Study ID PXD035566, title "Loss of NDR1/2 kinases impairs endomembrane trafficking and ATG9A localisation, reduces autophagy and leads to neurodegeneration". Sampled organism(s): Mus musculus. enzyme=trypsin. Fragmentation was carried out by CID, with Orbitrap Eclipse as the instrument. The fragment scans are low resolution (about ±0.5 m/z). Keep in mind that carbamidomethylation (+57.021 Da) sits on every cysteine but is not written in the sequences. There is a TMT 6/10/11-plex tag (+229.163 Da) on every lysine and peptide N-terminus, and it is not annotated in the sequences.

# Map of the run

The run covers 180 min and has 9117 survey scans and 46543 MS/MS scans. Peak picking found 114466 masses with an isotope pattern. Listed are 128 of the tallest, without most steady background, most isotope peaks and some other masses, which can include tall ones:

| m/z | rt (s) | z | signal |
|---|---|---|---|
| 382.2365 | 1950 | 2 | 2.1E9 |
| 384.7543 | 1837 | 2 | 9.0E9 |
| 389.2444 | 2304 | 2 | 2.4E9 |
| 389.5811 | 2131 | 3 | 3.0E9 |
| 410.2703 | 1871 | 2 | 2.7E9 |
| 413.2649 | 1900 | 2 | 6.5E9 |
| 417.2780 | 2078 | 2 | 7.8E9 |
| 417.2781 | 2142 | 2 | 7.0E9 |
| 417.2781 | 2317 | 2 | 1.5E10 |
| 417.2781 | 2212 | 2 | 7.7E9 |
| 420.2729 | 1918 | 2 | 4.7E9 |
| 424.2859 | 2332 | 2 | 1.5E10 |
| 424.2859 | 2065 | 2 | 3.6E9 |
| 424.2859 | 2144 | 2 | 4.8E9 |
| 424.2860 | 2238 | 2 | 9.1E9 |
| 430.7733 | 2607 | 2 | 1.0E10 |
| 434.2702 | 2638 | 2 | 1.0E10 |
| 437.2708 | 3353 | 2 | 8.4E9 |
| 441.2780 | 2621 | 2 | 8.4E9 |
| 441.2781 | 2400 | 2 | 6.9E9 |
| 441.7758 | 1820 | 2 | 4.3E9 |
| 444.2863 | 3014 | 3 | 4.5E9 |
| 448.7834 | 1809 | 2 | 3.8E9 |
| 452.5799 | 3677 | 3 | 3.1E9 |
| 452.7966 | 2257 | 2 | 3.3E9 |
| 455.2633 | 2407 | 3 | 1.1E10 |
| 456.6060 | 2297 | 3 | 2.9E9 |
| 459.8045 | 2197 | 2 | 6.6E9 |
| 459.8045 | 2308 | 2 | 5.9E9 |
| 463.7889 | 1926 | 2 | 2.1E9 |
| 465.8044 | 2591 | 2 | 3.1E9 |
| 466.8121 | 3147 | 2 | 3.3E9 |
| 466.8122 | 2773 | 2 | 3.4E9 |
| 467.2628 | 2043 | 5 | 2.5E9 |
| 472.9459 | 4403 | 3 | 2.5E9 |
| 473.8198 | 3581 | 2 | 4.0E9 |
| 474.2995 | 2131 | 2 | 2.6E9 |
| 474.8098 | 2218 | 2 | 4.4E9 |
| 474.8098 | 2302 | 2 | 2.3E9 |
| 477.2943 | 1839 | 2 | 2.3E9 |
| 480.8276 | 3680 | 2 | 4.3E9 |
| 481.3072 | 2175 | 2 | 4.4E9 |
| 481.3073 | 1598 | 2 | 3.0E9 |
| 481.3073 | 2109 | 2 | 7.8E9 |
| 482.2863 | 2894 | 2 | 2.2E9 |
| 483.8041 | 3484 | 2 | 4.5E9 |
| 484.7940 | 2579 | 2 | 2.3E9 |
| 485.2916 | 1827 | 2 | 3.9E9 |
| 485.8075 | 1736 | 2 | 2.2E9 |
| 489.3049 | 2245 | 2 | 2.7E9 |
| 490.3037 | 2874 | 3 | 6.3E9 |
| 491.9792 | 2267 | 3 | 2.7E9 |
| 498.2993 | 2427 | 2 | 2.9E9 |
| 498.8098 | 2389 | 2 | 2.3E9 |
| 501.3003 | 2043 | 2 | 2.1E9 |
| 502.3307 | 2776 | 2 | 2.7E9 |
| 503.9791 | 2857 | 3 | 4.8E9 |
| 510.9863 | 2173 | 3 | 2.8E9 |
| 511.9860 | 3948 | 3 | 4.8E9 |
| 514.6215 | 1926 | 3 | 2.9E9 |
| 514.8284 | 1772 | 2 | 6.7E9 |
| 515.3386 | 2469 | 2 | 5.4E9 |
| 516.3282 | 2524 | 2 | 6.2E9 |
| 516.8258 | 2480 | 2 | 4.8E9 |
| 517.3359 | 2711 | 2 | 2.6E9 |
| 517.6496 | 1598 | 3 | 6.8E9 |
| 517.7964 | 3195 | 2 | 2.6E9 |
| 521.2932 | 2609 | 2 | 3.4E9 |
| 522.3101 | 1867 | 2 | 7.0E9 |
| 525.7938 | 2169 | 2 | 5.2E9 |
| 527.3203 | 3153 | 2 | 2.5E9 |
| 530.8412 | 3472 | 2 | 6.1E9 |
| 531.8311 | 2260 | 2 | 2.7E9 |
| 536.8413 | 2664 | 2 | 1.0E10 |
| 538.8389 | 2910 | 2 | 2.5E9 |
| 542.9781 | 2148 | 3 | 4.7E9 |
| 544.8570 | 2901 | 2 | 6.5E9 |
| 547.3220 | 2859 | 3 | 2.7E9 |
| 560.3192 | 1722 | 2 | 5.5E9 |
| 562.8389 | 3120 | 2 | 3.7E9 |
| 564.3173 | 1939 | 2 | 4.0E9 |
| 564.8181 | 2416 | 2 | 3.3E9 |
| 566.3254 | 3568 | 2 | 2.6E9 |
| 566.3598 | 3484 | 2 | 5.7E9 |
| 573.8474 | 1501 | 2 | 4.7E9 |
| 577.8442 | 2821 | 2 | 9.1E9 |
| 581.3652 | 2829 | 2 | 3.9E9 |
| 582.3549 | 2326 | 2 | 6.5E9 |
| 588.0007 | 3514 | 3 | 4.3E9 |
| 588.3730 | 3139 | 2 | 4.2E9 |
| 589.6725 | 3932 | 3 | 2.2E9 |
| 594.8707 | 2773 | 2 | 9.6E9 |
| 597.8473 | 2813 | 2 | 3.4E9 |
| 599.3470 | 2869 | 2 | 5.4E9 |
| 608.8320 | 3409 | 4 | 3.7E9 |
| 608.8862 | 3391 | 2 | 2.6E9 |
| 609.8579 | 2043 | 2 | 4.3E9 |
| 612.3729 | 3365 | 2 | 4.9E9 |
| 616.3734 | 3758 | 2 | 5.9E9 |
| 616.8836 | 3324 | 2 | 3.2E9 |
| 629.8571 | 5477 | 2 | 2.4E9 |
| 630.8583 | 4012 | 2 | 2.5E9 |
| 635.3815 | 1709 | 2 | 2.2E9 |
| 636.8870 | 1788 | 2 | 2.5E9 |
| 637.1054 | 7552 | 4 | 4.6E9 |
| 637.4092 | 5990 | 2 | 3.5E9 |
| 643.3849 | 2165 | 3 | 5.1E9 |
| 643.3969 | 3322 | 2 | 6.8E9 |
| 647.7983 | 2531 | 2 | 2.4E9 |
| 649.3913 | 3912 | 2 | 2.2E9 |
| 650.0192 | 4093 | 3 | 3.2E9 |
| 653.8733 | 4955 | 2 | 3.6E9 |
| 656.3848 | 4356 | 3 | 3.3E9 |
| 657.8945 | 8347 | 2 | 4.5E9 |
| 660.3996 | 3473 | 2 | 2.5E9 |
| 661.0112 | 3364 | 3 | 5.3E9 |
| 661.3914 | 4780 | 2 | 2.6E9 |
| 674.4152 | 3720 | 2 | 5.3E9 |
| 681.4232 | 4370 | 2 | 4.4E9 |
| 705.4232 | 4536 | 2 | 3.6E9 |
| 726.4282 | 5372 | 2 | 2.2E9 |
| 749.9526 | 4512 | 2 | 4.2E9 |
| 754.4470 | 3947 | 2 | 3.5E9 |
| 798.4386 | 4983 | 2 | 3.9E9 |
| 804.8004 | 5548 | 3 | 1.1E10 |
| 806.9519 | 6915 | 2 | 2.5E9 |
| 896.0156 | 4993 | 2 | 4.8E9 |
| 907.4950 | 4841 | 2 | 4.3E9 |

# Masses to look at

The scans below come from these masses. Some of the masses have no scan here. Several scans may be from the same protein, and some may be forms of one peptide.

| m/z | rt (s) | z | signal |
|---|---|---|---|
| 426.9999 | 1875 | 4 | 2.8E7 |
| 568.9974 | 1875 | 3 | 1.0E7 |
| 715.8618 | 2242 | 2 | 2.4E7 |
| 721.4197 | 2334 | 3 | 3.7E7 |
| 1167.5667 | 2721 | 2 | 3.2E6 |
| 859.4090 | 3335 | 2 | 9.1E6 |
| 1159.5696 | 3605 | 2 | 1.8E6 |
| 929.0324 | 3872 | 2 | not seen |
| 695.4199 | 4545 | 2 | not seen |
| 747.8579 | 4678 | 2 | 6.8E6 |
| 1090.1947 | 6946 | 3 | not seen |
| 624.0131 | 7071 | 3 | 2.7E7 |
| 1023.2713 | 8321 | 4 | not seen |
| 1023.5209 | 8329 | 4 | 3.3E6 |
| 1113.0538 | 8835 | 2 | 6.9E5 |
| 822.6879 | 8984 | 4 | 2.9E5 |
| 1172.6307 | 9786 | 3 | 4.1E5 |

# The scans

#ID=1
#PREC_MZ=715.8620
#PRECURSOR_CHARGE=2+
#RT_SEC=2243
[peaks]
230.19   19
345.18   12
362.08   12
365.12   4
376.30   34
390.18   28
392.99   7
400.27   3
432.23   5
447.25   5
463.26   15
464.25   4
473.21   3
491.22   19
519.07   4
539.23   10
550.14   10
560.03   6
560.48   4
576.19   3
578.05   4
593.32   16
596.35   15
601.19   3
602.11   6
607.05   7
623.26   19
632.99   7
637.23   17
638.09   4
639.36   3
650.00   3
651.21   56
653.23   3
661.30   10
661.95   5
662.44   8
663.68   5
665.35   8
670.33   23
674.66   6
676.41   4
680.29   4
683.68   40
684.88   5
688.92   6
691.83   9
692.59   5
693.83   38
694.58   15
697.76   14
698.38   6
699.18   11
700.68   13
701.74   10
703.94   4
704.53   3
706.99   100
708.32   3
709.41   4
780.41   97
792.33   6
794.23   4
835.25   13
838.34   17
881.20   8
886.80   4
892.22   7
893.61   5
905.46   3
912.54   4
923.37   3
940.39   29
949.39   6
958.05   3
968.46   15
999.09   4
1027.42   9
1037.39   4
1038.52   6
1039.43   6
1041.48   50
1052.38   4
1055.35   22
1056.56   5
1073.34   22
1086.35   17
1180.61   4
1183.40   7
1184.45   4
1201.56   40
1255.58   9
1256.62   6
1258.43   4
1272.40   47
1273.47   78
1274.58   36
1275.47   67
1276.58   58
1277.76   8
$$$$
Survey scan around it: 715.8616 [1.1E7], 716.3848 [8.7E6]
Fragment assignments: 376.30 (y1), 539.23 (y2), 596.35 (y3), 780.41 (y5), 940.39 (y6), 1041.48 (y7), 390.18 (b1), 491.22 (b2), 651.21 (b3), 835.25 (b5), 1055.35 (b7), 665.35 (y4-H2O), 923.37 (y6-NH3), 473.21 (b2-H2O), 1037.39 (b7-H2O), 362.08 (a1), 463.26 (a2), 623.26 (a3), 1027.42 (a7), 706.99 (precursor-H2O 2+)
Putative IDs:
- CTCPSGYK	99%

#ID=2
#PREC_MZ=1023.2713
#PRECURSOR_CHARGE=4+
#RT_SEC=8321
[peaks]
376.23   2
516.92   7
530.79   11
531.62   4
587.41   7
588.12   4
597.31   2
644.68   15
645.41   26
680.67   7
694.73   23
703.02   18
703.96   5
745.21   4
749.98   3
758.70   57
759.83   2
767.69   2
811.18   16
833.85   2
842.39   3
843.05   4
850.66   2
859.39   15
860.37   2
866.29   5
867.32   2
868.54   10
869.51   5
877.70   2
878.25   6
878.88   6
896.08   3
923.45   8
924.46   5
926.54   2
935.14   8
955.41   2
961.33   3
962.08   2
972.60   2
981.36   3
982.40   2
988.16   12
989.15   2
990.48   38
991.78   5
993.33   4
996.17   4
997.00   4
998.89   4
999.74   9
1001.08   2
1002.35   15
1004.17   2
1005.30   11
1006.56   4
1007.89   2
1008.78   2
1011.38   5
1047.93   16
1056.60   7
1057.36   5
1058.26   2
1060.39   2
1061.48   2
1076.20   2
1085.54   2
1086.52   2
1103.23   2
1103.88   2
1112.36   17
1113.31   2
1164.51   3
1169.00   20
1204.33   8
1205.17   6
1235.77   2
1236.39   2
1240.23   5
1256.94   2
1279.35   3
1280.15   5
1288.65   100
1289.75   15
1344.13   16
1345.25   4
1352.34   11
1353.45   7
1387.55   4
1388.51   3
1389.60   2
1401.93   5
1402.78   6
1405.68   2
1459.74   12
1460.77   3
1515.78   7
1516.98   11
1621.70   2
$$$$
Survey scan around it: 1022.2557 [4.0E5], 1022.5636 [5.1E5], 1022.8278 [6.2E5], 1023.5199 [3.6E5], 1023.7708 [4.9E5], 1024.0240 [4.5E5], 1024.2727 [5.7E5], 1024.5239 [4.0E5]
Fragment assignments: 376.23 (y1), 703.02 (y10 2+), 811.18 (y12 2+), 868.54 (y13 2+), 1112.36 (y17 2+), 1204.33 (y19 2+), 859.39 (y21 3+), 1352.34 (y22 2+), 1401.93 (y23 2+), 866.29 (b5), 923.45 (b6), 1060.39 (b7), 1288.65 (b9), 644.68 (b9 2+), 694.73 (b10 2+), 758.70 (b11 2+), 1235.77 (b20 2+), 1344.13 (b22 2+), 530.79 (b7 2+ or y7 2+), 1169.00 (y18 2+ or b19-H2O 2+), 867.32 (b5 isotope), 924.46 (b6 isotope), 1289.75 (b9 isotope)
Putative IDs:
- TVCIYGHLDVQPAALEDGWDSEPFTLVEREGK	99%

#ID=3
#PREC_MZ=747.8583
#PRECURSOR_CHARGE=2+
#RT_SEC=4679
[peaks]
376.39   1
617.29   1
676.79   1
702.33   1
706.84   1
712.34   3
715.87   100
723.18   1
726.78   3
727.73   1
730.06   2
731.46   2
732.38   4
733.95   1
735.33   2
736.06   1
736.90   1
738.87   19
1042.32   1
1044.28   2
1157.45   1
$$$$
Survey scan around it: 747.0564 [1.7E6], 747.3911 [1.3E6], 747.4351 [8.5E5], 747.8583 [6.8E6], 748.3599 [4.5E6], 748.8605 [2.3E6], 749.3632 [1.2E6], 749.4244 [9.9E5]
Fragment assignments: none made
Putative IDs: unassigned

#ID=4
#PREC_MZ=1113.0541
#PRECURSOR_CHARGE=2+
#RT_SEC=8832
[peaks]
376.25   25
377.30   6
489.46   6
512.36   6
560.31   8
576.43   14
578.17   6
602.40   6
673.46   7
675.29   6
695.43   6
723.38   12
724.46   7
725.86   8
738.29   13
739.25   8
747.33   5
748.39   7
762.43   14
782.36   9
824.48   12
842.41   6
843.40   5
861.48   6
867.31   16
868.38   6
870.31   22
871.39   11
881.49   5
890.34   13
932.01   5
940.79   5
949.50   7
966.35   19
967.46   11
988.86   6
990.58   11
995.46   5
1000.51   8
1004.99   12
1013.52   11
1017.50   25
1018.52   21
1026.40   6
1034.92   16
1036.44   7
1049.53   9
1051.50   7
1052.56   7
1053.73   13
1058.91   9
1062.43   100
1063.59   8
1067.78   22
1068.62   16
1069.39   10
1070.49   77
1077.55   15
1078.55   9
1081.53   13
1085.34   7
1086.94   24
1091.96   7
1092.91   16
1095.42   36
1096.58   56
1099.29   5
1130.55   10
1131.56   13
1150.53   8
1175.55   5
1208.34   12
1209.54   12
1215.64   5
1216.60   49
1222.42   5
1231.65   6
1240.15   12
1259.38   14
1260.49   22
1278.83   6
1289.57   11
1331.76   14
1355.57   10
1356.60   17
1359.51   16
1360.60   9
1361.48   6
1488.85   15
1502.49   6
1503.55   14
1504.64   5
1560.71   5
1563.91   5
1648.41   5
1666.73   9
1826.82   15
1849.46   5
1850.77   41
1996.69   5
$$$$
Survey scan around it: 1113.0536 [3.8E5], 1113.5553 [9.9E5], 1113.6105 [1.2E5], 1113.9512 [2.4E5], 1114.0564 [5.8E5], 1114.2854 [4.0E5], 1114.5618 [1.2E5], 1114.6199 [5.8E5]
Fragment assignments: 376.25 (y1), 578.17 (y3), 738.29 (y4), 867.31 (y5), 966.35 (y6), 1095.42 (y7), 1355.57 (y9), 560.31 (b3), 723.38 (b4), 870.31 (b5), 1017.50 (b6), 1130.55 (b7), 949.50 (y6-NH3), 695.43 (a4), 842.41 (a5), 1231.65 (a8), 377.30 (y1 isotope), 724.46 (b4 isotope), 868.38 (y5 isotope), 871.39 (b5 isotope), 967.46 (y6 isotope)
Putative IDs:
- GICYFFIEVECSDK	99%

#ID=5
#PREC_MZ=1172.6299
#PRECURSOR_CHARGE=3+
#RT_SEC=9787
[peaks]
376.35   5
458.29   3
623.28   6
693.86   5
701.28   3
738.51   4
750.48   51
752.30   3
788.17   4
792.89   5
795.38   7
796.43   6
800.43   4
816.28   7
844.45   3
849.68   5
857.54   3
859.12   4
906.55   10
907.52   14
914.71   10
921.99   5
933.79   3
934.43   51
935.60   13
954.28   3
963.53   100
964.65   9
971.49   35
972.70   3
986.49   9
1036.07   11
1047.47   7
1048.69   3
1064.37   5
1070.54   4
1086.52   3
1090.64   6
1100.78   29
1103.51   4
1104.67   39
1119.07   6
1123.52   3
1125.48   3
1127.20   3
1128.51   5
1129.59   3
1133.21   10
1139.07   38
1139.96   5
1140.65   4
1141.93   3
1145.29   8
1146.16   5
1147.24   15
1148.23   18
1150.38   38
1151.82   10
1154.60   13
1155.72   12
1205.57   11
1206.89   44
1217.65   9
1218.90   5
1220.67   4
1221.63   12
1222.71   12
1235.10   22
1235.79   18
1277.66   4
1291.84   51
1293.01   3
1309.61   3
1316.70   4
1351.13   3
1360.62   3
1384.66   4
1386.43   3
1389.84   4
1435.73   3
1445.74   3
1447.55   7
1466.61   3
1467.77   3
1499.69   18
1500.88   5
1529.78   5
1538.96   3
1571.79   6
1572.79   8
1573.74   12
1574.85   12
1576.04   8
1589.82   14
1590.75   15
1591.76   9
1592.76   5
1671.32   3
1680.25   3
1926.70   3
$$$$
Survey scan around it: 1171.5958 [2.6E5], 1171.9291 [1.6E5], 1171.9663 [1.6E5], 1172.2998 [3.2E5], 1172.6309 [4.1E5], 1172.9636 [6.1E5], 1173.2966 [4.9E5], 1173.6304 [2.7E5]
Fragment assignments: 376.35 (y1), 623.28 (y3), 738.51 (y4), 934.43 (y6), 1047.47 (y7), 1104.67 (y8), 1217.65 (y9), 1316.70 (y10), 1445.74 (y11), 701.28 (b5), 816.28 (b6), 1384.66 (b11), 1499.69 (b12), 750.48 (b12 2+), 921.99 (b15 2+), 986.49 (b16 2+), 1036.07 (b17 2+), 1100.78 (b18 2+), 1150.38 (b19 2+), 1206.89 (b20 2+), 1291.84 (b22 2+), 1389.84 (b24 2+), 1086.52 (y8-H2O), 1235.10 (b21 2+ or y20-H2O 2+), 935.60 (y6 isotope), 1500.88 (b12 isotope)
Putative IDs:
- DSVLGDRGEIIDPFVEVEVIGLPVDCSK	98%

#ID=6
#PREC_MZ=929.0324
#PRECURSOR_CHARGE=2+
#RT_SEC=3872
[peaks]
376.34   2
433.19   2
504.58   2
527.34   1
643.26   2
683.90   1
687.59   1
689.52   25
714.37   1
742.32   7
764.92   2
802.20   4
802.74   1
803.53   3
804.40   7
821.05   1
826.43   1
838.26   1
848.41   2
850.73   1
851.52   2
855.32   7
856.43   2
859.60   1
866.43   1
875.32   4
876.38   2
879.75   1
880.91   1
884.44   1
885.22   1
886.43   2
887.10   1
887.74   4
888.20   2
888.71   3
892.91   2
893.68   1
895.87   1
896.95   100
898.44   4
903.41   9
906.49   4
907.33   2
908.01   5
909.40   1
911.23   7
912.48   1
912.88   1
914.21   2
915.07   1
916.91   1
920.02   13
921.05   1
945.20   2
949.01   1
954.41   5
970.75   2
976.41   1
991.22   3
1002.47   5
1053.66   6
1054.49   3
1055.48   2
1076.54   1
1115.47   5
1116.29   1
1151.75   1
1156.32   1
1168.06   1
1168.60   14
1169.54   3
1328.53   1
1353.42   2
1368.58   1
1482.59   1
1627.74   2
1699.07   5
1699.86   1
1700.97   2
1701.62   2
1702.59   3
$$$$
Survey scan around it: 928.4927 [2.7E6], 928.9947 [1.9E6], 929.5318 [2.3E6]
Fragment assignments: 376.34 (y1), 689.52 (y4), 804.40 (y5), 903.41 (y6), 1002.47 (y7), 1115.47 (y8), 643.26 (b5), 742.32 (b6), 855.32 (b7), 954.41 (b8), 1053.66 (b9), 1168.60 (b10), 886.43 (y6-NH3), 920.02 (precursor-H2O 2+), 856.43 (b7 isotope), 1054.49 (b9 isotope), 1116.29 (y8 isotope), 1169.54 (b10 isotope)
Putative IDs:
- GAGNNVLVVDGQQK	99%

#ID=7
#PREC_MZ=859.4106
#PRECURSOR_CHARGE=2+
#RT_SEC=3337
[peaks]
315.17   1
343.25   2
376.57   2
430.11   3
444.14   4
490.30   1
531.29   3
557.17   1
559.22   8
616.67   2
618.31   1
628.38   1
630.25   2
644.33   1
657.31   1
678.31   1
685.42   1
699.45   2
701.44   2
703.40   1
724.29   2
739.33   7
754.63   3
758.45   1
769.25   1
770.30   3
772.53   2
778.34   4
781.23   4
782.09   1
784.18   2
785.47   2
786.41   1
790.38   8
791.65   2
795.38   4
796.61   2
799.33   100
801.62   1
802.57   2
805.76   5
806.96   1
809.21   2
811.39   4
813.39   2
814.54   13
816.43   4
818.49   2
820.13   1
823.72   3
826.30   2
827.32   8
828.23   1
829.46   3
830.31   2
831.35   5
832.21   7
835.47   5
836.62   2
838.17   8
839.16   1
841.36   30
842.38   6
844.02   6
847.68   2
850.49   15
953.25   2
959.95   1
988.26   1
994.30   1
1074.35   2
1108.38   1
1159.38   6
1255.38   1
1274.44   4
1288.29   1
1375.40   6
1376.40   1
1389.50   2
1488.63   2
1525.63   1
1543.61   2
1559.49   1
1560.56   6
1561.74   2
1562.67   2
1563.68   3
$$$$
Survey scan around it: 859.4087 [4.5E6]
Fragment assignments: 1274.44 (y12), 1389.50 (y13), 444.14 (b2), 531.29 (b3), 701.44 (b5), 827.32 (a7), 850.49 (precursor-H2O 2+)
Putative IDs:
- VDSLGGPCCSPSPR	70%

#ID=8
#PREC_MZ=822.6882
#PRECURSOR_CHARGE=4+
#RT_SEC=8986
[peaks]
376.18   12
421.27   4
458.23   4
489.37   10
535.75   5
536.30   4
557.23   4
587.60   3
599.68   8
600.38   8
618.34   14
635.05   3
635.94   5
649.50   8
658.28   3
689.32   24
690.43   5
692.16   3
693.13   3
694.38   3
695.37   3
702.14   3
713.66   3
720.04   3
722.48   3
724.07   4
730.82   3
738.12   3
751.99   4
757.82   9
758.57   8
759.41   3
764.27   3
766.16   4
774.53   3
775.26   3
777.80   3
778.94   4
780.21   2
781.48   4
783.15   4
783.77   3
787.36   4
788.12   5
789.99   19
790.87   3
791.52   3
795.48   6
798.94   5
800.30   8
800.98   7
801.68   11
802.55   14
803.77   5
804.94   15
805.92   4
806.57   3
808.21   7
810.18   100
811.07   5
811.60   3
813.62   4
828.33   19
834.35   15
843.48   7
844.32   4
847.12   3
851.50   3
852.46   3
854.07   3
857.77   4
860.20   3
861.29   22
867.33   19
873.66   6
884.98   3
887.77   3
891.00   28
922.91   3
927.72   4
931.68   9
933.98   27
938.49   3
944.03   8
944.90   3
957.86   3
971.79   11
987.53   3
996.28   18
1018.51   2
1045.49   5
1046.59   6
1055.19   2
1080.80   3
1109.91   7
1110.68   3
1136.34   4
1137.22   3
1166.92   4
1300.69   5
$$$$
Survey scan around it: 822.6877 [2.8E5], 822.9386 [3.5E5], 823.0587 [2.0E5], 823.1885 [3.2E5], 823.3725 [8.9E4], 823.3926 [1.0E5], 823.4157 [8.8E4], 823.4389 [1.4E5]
Fragment assignments: 376.18 (y1), 489.37 (y2), 618.34 (y3), 689.32 (y4), 801.68 (y12 2+), 931.68 (y14 2+), 996.28 (y15 2+), 458.23 (b2), 557.23 (b3), 649.50 (b9 2+), 834.35 (b19 3+), 891.00 (b21 3+), 933.98 (b22 3+), 971.79 (b23 3+), 757.82 (b17 3+ or y11 2+), 867.33 (y13 2+ or b20 3+), 690.43 (y4 isotope)
Putative IDs:
- VEVHFNDQVEEMSIRLDQTVAELK	99%

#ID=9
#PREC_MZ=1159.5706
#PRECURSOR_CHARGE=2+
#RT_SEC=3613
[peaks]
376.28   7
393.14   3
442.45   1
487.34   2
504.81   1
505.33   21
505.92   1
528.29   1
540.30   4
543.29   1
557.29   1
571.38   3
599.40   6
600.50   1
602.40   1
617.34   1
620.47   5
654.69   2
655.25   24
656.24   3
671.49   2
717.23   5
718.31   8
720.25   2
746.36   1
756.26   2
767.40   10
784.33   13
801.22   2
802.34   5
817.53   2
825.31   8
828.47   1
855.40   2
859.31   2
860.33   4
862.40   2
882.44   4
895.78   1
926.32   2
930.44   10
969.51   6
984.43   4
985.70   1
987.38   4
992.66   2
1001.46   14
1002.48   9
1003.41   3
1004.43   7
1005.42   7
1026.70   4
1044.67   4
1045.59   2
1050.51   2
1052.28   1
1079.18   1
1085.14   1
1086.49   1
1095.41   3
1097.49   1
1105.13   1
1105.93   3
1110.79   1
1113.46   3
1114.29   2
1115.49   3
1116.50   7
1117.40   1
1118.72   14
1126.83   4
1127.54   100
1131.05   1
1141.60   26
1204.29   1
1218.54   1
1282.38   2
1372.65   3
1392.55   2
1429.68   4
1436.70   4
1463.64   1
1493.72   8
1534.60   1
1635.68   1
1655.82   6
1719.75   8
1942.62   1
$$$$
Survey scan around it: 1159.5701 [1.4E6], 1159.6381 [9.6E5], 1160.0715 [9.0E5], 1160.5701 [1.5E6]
Fragment assignments: 376.28 (y1), 784.33 (y4), 855.40 (y5), 1436.70 (y12), 1493.72 (y13), 1719.75 (y15), 860.33 (y15 2+), 1001.46 (y18 2+), 599.40 (b4), 825.31 (b6), 882.44 (b7), 505.33 (y2-H2O), 767.40 (y4-NH3), 1115.49 (b10-H2O), 1116.50 (b10-NH3), 571.38 (a4), 600.50 (b4 isotope), 1117.40 (b10-NH3 isotope)
Putative IDs:
- SPNAPEGPGPAGMAATCM[Oxidation]K	99%

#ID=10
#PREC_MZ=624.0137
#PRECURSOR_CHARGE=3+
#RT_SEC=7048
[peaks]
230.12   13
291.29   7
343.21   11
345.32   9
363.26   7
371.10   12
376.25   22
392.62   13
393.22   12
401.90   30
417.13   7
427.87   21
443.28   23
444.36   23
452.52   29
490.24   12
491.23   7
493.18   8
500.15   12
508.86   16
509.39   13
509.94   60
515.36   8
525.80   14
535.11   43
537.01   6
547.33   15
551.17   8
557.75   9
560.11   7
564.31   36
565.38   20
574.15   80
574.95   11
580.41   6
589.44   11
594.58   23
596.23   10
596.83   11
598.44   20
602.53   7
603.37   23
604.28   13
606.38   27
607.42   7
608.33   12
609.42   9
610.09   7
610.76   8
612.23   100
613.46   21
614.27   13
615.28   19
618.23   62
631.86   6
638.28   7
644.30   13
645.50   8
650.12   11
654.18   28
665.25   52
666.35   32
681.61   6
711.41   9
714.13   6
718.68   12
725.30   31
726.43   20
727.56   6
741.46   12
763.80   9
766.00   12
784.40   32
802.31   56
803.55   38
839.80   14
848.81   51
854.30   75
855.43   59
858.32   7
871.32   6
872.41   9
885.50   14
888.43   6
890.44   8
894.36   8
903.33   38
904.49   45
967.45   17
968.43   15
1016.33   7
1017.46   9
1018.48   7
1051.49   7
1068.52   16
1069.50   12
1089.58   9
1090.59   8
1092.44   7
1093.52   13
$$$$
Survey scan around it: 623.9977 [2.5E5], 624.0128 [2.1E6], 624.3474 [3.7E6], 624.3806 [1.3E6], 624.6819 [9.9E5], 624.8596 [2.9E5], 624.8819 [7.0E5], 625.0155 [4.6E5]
Fragment assignments: 417.13 (y3), 564.31 (y4), 665.25 (y5), 802.31 (y6), 903.33 (y7), 1016.33 (y8), 508.86 (y8 2+), 763.80 (y13 2+), 612.23 (b4), 725.30 (b5), 854.30 (b6), 967.45 (b7), 1068.52 (b8), 535.11 (b8 2+), 603.37 (b9 2+), 784.40 (b12 2+), 848.81 (b13 2+), 525.80 (b8-H2O 2+), 618.23 (precursor-H2O 3+), 1069.50 (b8 isotope)
Putative IDs:
- DVPALEITHTFLER	99%

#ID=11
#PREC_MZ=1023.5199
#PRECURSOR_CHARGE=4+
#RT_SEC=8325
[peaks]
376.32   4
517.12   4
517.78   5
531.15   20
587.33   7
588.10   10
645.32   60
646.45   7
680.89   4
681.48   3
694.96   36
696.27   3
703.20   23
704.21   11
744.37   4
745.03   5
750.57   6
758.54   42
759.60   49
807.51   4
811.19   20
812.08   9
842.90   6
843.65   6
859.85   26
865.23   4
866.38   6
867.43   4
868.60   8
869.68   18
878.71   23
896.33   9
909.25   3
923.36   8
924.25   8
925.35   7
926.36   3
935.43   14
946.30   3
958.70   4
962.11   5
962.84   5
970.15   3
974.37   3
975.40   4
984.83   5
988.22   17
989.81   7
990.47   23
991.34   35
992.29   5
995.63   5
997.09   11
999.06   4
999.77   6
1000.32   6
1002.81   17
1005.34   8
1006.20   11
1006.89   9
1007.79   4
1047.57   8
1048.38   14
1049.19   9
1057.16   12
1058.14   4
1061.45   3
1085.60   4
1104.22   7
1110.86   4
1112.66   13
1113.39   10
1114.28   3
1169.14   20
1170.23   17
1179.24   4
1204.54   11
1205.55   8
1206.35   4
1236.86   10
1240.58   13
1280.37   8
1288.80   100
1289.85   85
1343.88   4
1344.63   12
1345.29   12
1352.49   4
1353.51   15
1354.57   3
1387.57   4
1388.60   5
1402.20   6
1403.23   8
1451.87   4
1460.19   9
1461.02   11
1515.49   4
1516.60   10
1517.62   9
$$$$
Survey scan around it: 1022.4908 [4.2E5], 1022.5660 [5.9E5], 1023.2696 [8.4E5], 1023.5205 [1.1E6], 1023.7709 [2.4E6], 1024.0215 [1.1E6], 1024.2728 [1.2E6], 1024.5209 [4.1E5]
Fragment assignments: none made
Putative IDs: unidentified

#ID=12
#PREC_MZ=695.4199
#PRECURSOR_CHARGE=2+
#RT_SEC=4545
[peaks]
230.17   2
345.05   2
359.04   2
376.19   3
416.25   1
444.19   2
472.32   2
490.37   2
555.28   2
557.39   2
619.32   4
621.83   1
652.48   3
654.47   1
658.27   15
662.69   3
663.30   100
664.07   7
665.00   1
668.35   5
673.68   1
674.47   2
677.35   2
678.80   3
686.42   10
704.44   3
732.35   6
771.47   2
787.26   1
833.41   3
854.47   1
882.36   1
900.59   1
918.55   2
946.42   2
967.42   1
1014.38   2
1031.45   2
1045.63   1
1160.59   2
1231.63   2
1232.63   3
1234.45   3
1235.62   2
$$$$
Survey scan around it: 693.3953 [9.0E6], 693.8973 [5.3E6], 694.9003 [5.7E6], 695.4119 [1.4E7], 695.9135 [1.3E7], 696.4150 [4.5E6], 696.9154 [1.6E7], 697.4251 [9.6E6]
Fragment assignments: 376.19 (y1), 490.37 (y2), 704.44 (y4), 833.41 (y5), 946.42 (y6), 345.05 (b1), 557.39 (b3), 472.32 (y2-H2O), 668.35 (b4-H2O), 658.27 (a4)
Putative IDs:
- DVIETINK	90%

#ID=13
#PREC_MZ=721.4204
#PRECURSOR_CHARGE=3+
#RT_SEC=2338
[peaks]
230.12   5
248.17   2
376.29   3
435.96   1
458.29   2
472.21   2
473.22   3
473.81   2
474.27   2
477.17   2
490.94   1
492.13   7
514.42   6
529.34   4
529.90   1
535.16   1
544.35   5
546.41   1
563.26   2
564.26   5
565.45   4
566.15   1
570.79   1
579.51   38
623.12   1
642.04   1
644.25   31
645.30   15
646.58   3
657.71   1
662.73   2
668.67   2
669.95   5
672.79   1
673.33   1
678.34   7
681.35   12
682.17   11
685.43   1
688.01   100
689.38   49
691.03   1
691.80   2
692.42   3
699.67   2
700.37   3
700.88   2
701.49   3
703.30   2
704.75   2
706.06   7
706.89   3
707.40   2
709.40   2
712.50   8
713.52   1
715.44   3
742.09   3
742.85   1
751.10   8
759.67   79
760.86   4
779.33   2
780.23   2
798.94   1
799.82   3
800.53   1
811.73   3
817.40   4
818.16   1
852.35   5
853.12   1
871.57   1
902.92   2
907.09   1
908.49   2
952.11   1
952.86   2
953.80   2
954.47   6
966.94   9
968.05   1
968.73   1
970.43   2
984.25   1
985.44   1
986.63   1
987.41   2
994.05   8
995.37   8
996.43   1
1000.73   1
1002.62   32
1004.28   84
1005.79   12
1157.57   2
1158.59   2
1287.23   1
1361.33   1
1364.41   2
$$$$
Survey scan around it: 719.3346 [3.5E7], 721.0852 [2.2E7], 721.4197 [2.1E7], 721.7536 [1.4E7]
Fragment assignments: none made
Putative IDs: unidentified

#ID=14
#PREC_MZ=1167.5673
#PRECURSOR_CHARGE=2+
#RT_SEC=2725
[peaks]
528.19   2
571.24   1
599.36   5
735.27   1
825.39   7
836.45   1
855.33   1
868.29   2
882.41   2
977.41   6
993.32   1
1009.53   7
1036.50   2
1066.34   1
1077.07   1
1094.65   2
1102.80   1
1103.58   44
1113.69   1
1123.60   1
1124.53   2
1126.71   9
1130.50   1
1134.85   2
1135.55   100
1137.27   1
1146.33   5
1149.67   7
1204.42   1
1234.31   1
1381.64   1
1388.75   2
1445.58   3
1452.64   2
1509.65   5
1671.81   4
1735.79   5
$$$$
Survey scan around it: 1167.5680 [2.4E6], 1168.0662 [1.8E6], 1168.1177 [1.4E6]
Against scan 9, this peptide measures about 15.99 Da heavier. Recurring here: that scan's b4, b6 and b7. Shifted by that mass, divided by the ion's charge: that scan's y13 to 1509.65, y15 to 1735.79, y18 2+ to 1009.53.
Fragment assignments: 1130.50 (y8), 1509.65 (y13), 1735.79 (y15), 1009.53 (y18 2+), 599.36 (b4), 825.39 (b6), 882.41 (b7), 1036.50 (b9)
Putative IDs:
- SPNAPEGPGPAGM[Oxidation]AATCM[Oxidation]K	90%

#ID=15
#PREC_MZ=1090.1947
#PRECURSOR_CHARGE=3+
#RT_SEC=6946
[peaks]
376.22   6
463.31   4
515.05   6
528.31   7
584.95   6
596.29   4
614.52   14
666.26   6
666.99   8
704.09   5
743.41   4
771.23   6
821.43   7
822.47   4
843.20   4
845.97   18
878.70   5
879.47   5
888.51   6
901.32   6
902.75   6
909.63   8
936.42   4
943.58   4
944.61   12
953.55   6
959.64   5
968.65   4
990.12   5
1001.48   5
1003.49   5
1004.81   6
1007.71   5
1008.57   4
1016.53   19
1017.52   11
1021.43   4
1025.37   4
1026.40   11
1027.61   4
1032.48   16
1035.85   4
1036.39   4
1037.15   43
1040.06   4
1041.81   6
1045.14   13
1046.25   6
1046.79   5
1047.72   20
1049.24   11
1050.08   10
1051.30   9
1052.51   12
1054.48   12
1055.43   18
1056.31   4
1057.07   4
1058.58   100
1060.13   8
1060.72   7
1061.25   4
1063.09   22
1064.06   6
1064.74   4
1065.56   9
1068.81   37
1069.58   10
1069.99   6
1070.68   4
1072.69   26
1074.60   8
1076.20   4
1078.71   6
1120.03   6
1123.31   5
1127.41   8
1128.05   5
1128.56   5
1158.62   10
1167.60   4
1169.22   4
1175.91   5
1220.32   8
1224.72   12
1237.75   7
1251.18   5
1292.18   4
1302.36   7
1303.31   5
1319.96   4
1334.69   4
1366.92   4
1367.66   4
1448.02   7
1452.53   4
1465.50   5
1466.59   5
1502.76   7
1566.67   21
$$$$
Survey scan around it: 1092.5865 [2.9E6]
Fragment assignments: 376.22 (y1), 821.43 (y5), 936.42 (y6), 1065.56 (y7), 1466.59 (y11), 1055.43 (b7), 1016.53 (b15 2+), 1224.72 (b19 2+), 822.47 (y5 isotope), 1056.31 (b7 isotope)
Putative IDs:
- VVNNDHFLYWGDITQN[Deamidated]GEDGVECK	85%

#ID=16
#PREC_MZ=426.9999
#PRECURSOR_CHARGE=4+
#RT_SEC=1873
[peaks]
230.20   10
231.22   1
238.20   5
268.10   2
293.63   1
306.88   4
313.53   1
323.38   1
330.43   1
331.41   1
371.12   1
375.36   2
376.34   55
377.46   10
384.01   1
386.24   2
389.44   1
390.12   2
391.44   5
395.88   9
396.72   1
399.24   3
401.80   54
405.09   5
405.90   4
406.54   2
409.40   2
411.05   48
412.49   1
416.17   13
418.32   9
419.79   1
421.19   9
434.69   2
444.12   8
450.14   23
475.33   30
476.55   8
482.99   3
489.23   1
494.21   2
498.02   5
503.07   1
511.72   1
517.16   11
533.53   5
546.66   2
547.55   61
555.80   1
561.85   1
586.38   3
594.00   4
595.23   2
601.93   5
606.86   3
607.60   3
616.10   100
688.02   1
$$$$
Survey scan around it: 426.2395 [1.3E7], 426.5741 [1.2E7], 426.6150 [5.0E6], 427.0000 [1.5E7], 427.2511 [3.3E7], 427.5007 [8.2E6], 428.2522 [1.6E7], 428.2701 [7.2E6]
Fragment assignments: 376.34 (y1), 475.33 (y2), 238.20 (y2 2+), 306.88 (y3 2+), 482.99 (b6 2+), 547.55 (b7 2+), 616.10 (b8 2+), 411.05 (b8 3+), 444.12 (b9 3+), 377.46 (y1 isotope)
Putative IDs:
- TYTVRNEHVK	98%

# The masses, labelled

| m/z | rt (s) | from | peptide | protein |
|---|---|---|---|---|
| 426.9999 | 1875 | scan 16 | TYTVRNEHVK | Maoa |
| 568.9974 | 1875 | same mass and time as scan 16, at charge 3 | TYTVRNEHVK | Maoa |
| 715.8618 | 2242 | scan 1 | CTCPSGYK | Slit1 |
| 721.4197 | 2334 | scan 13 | unknown | - |
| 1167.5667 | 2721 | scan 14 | SPNAPEGPGPAGM[Oxidation]AATCM[Oxidation]K | Plch2 (or a close relative) |
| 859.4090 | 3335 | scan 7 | VDSLGGPCCSPSPR (uncertain) | Plch2 (or a close relative), if the peptide is right |
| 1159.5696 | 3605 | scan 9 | SPNAPEGPGPAGMAATCM[Oxidation]K | Plch2 (or a close relative) |
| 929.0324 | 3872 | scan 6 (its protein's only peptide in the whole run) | GAGNNVLVVDGQQK | Zmym2 (rests on one peptide) |
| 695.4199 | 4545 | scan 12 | DVIETINK | Plch2 (or a close relative) |
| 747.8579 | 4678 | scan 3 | unknown | - |
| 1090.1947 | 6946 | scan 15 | VVNNDHFLYWGDITQN[Deamidated]GEDGVECK | Arhgap5 |
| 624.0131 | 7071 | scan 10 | DVPALEITHTFLER | Maoa |
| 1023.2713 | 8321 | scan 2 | TVCIYGHLDVQPAALEDGWDSEPFTLVEREGK | Cndp2 |
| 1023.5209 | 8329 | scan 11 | unknown | - |
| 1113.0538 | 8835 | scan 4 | GICYFFIEVECSDK | Cndp2 |
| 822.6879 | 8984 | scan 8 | VEVHFNDQVEEMSIRLDQTVAELK | Tbcel |
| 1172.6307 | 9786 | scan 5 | DSVLGDRGEIIDPFVEVEVIGLPVDCSK | Plch2 (or a close relative) |

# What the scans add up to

- Scans 2 and 4: 2 peptides of Cytosolic non-specific dipeptidase (Cndp2, Q9D1A2). These scans cover residues 93-124 and 212-225 of its 475 residues.
- Scans 5, 9, 12 and 14: 3 peptides of Isoform 2 of 1-phosphatidylinositol 4,5-bisphosphate phosphodiesterase eta-2 (Plch2, A2AP18-2). These scans cover residues 472-479, 856-883 and 1086-1104 of its 1238 residues. Each could also come from a close relative. Scan 7 may belong here too.
- Scans 10 and 16: 2 peptides of Amine oxidase [flavin-containing] A (Maoa, Q64133). These scans cover residues 52-61 and 480-493 of its 526 residues.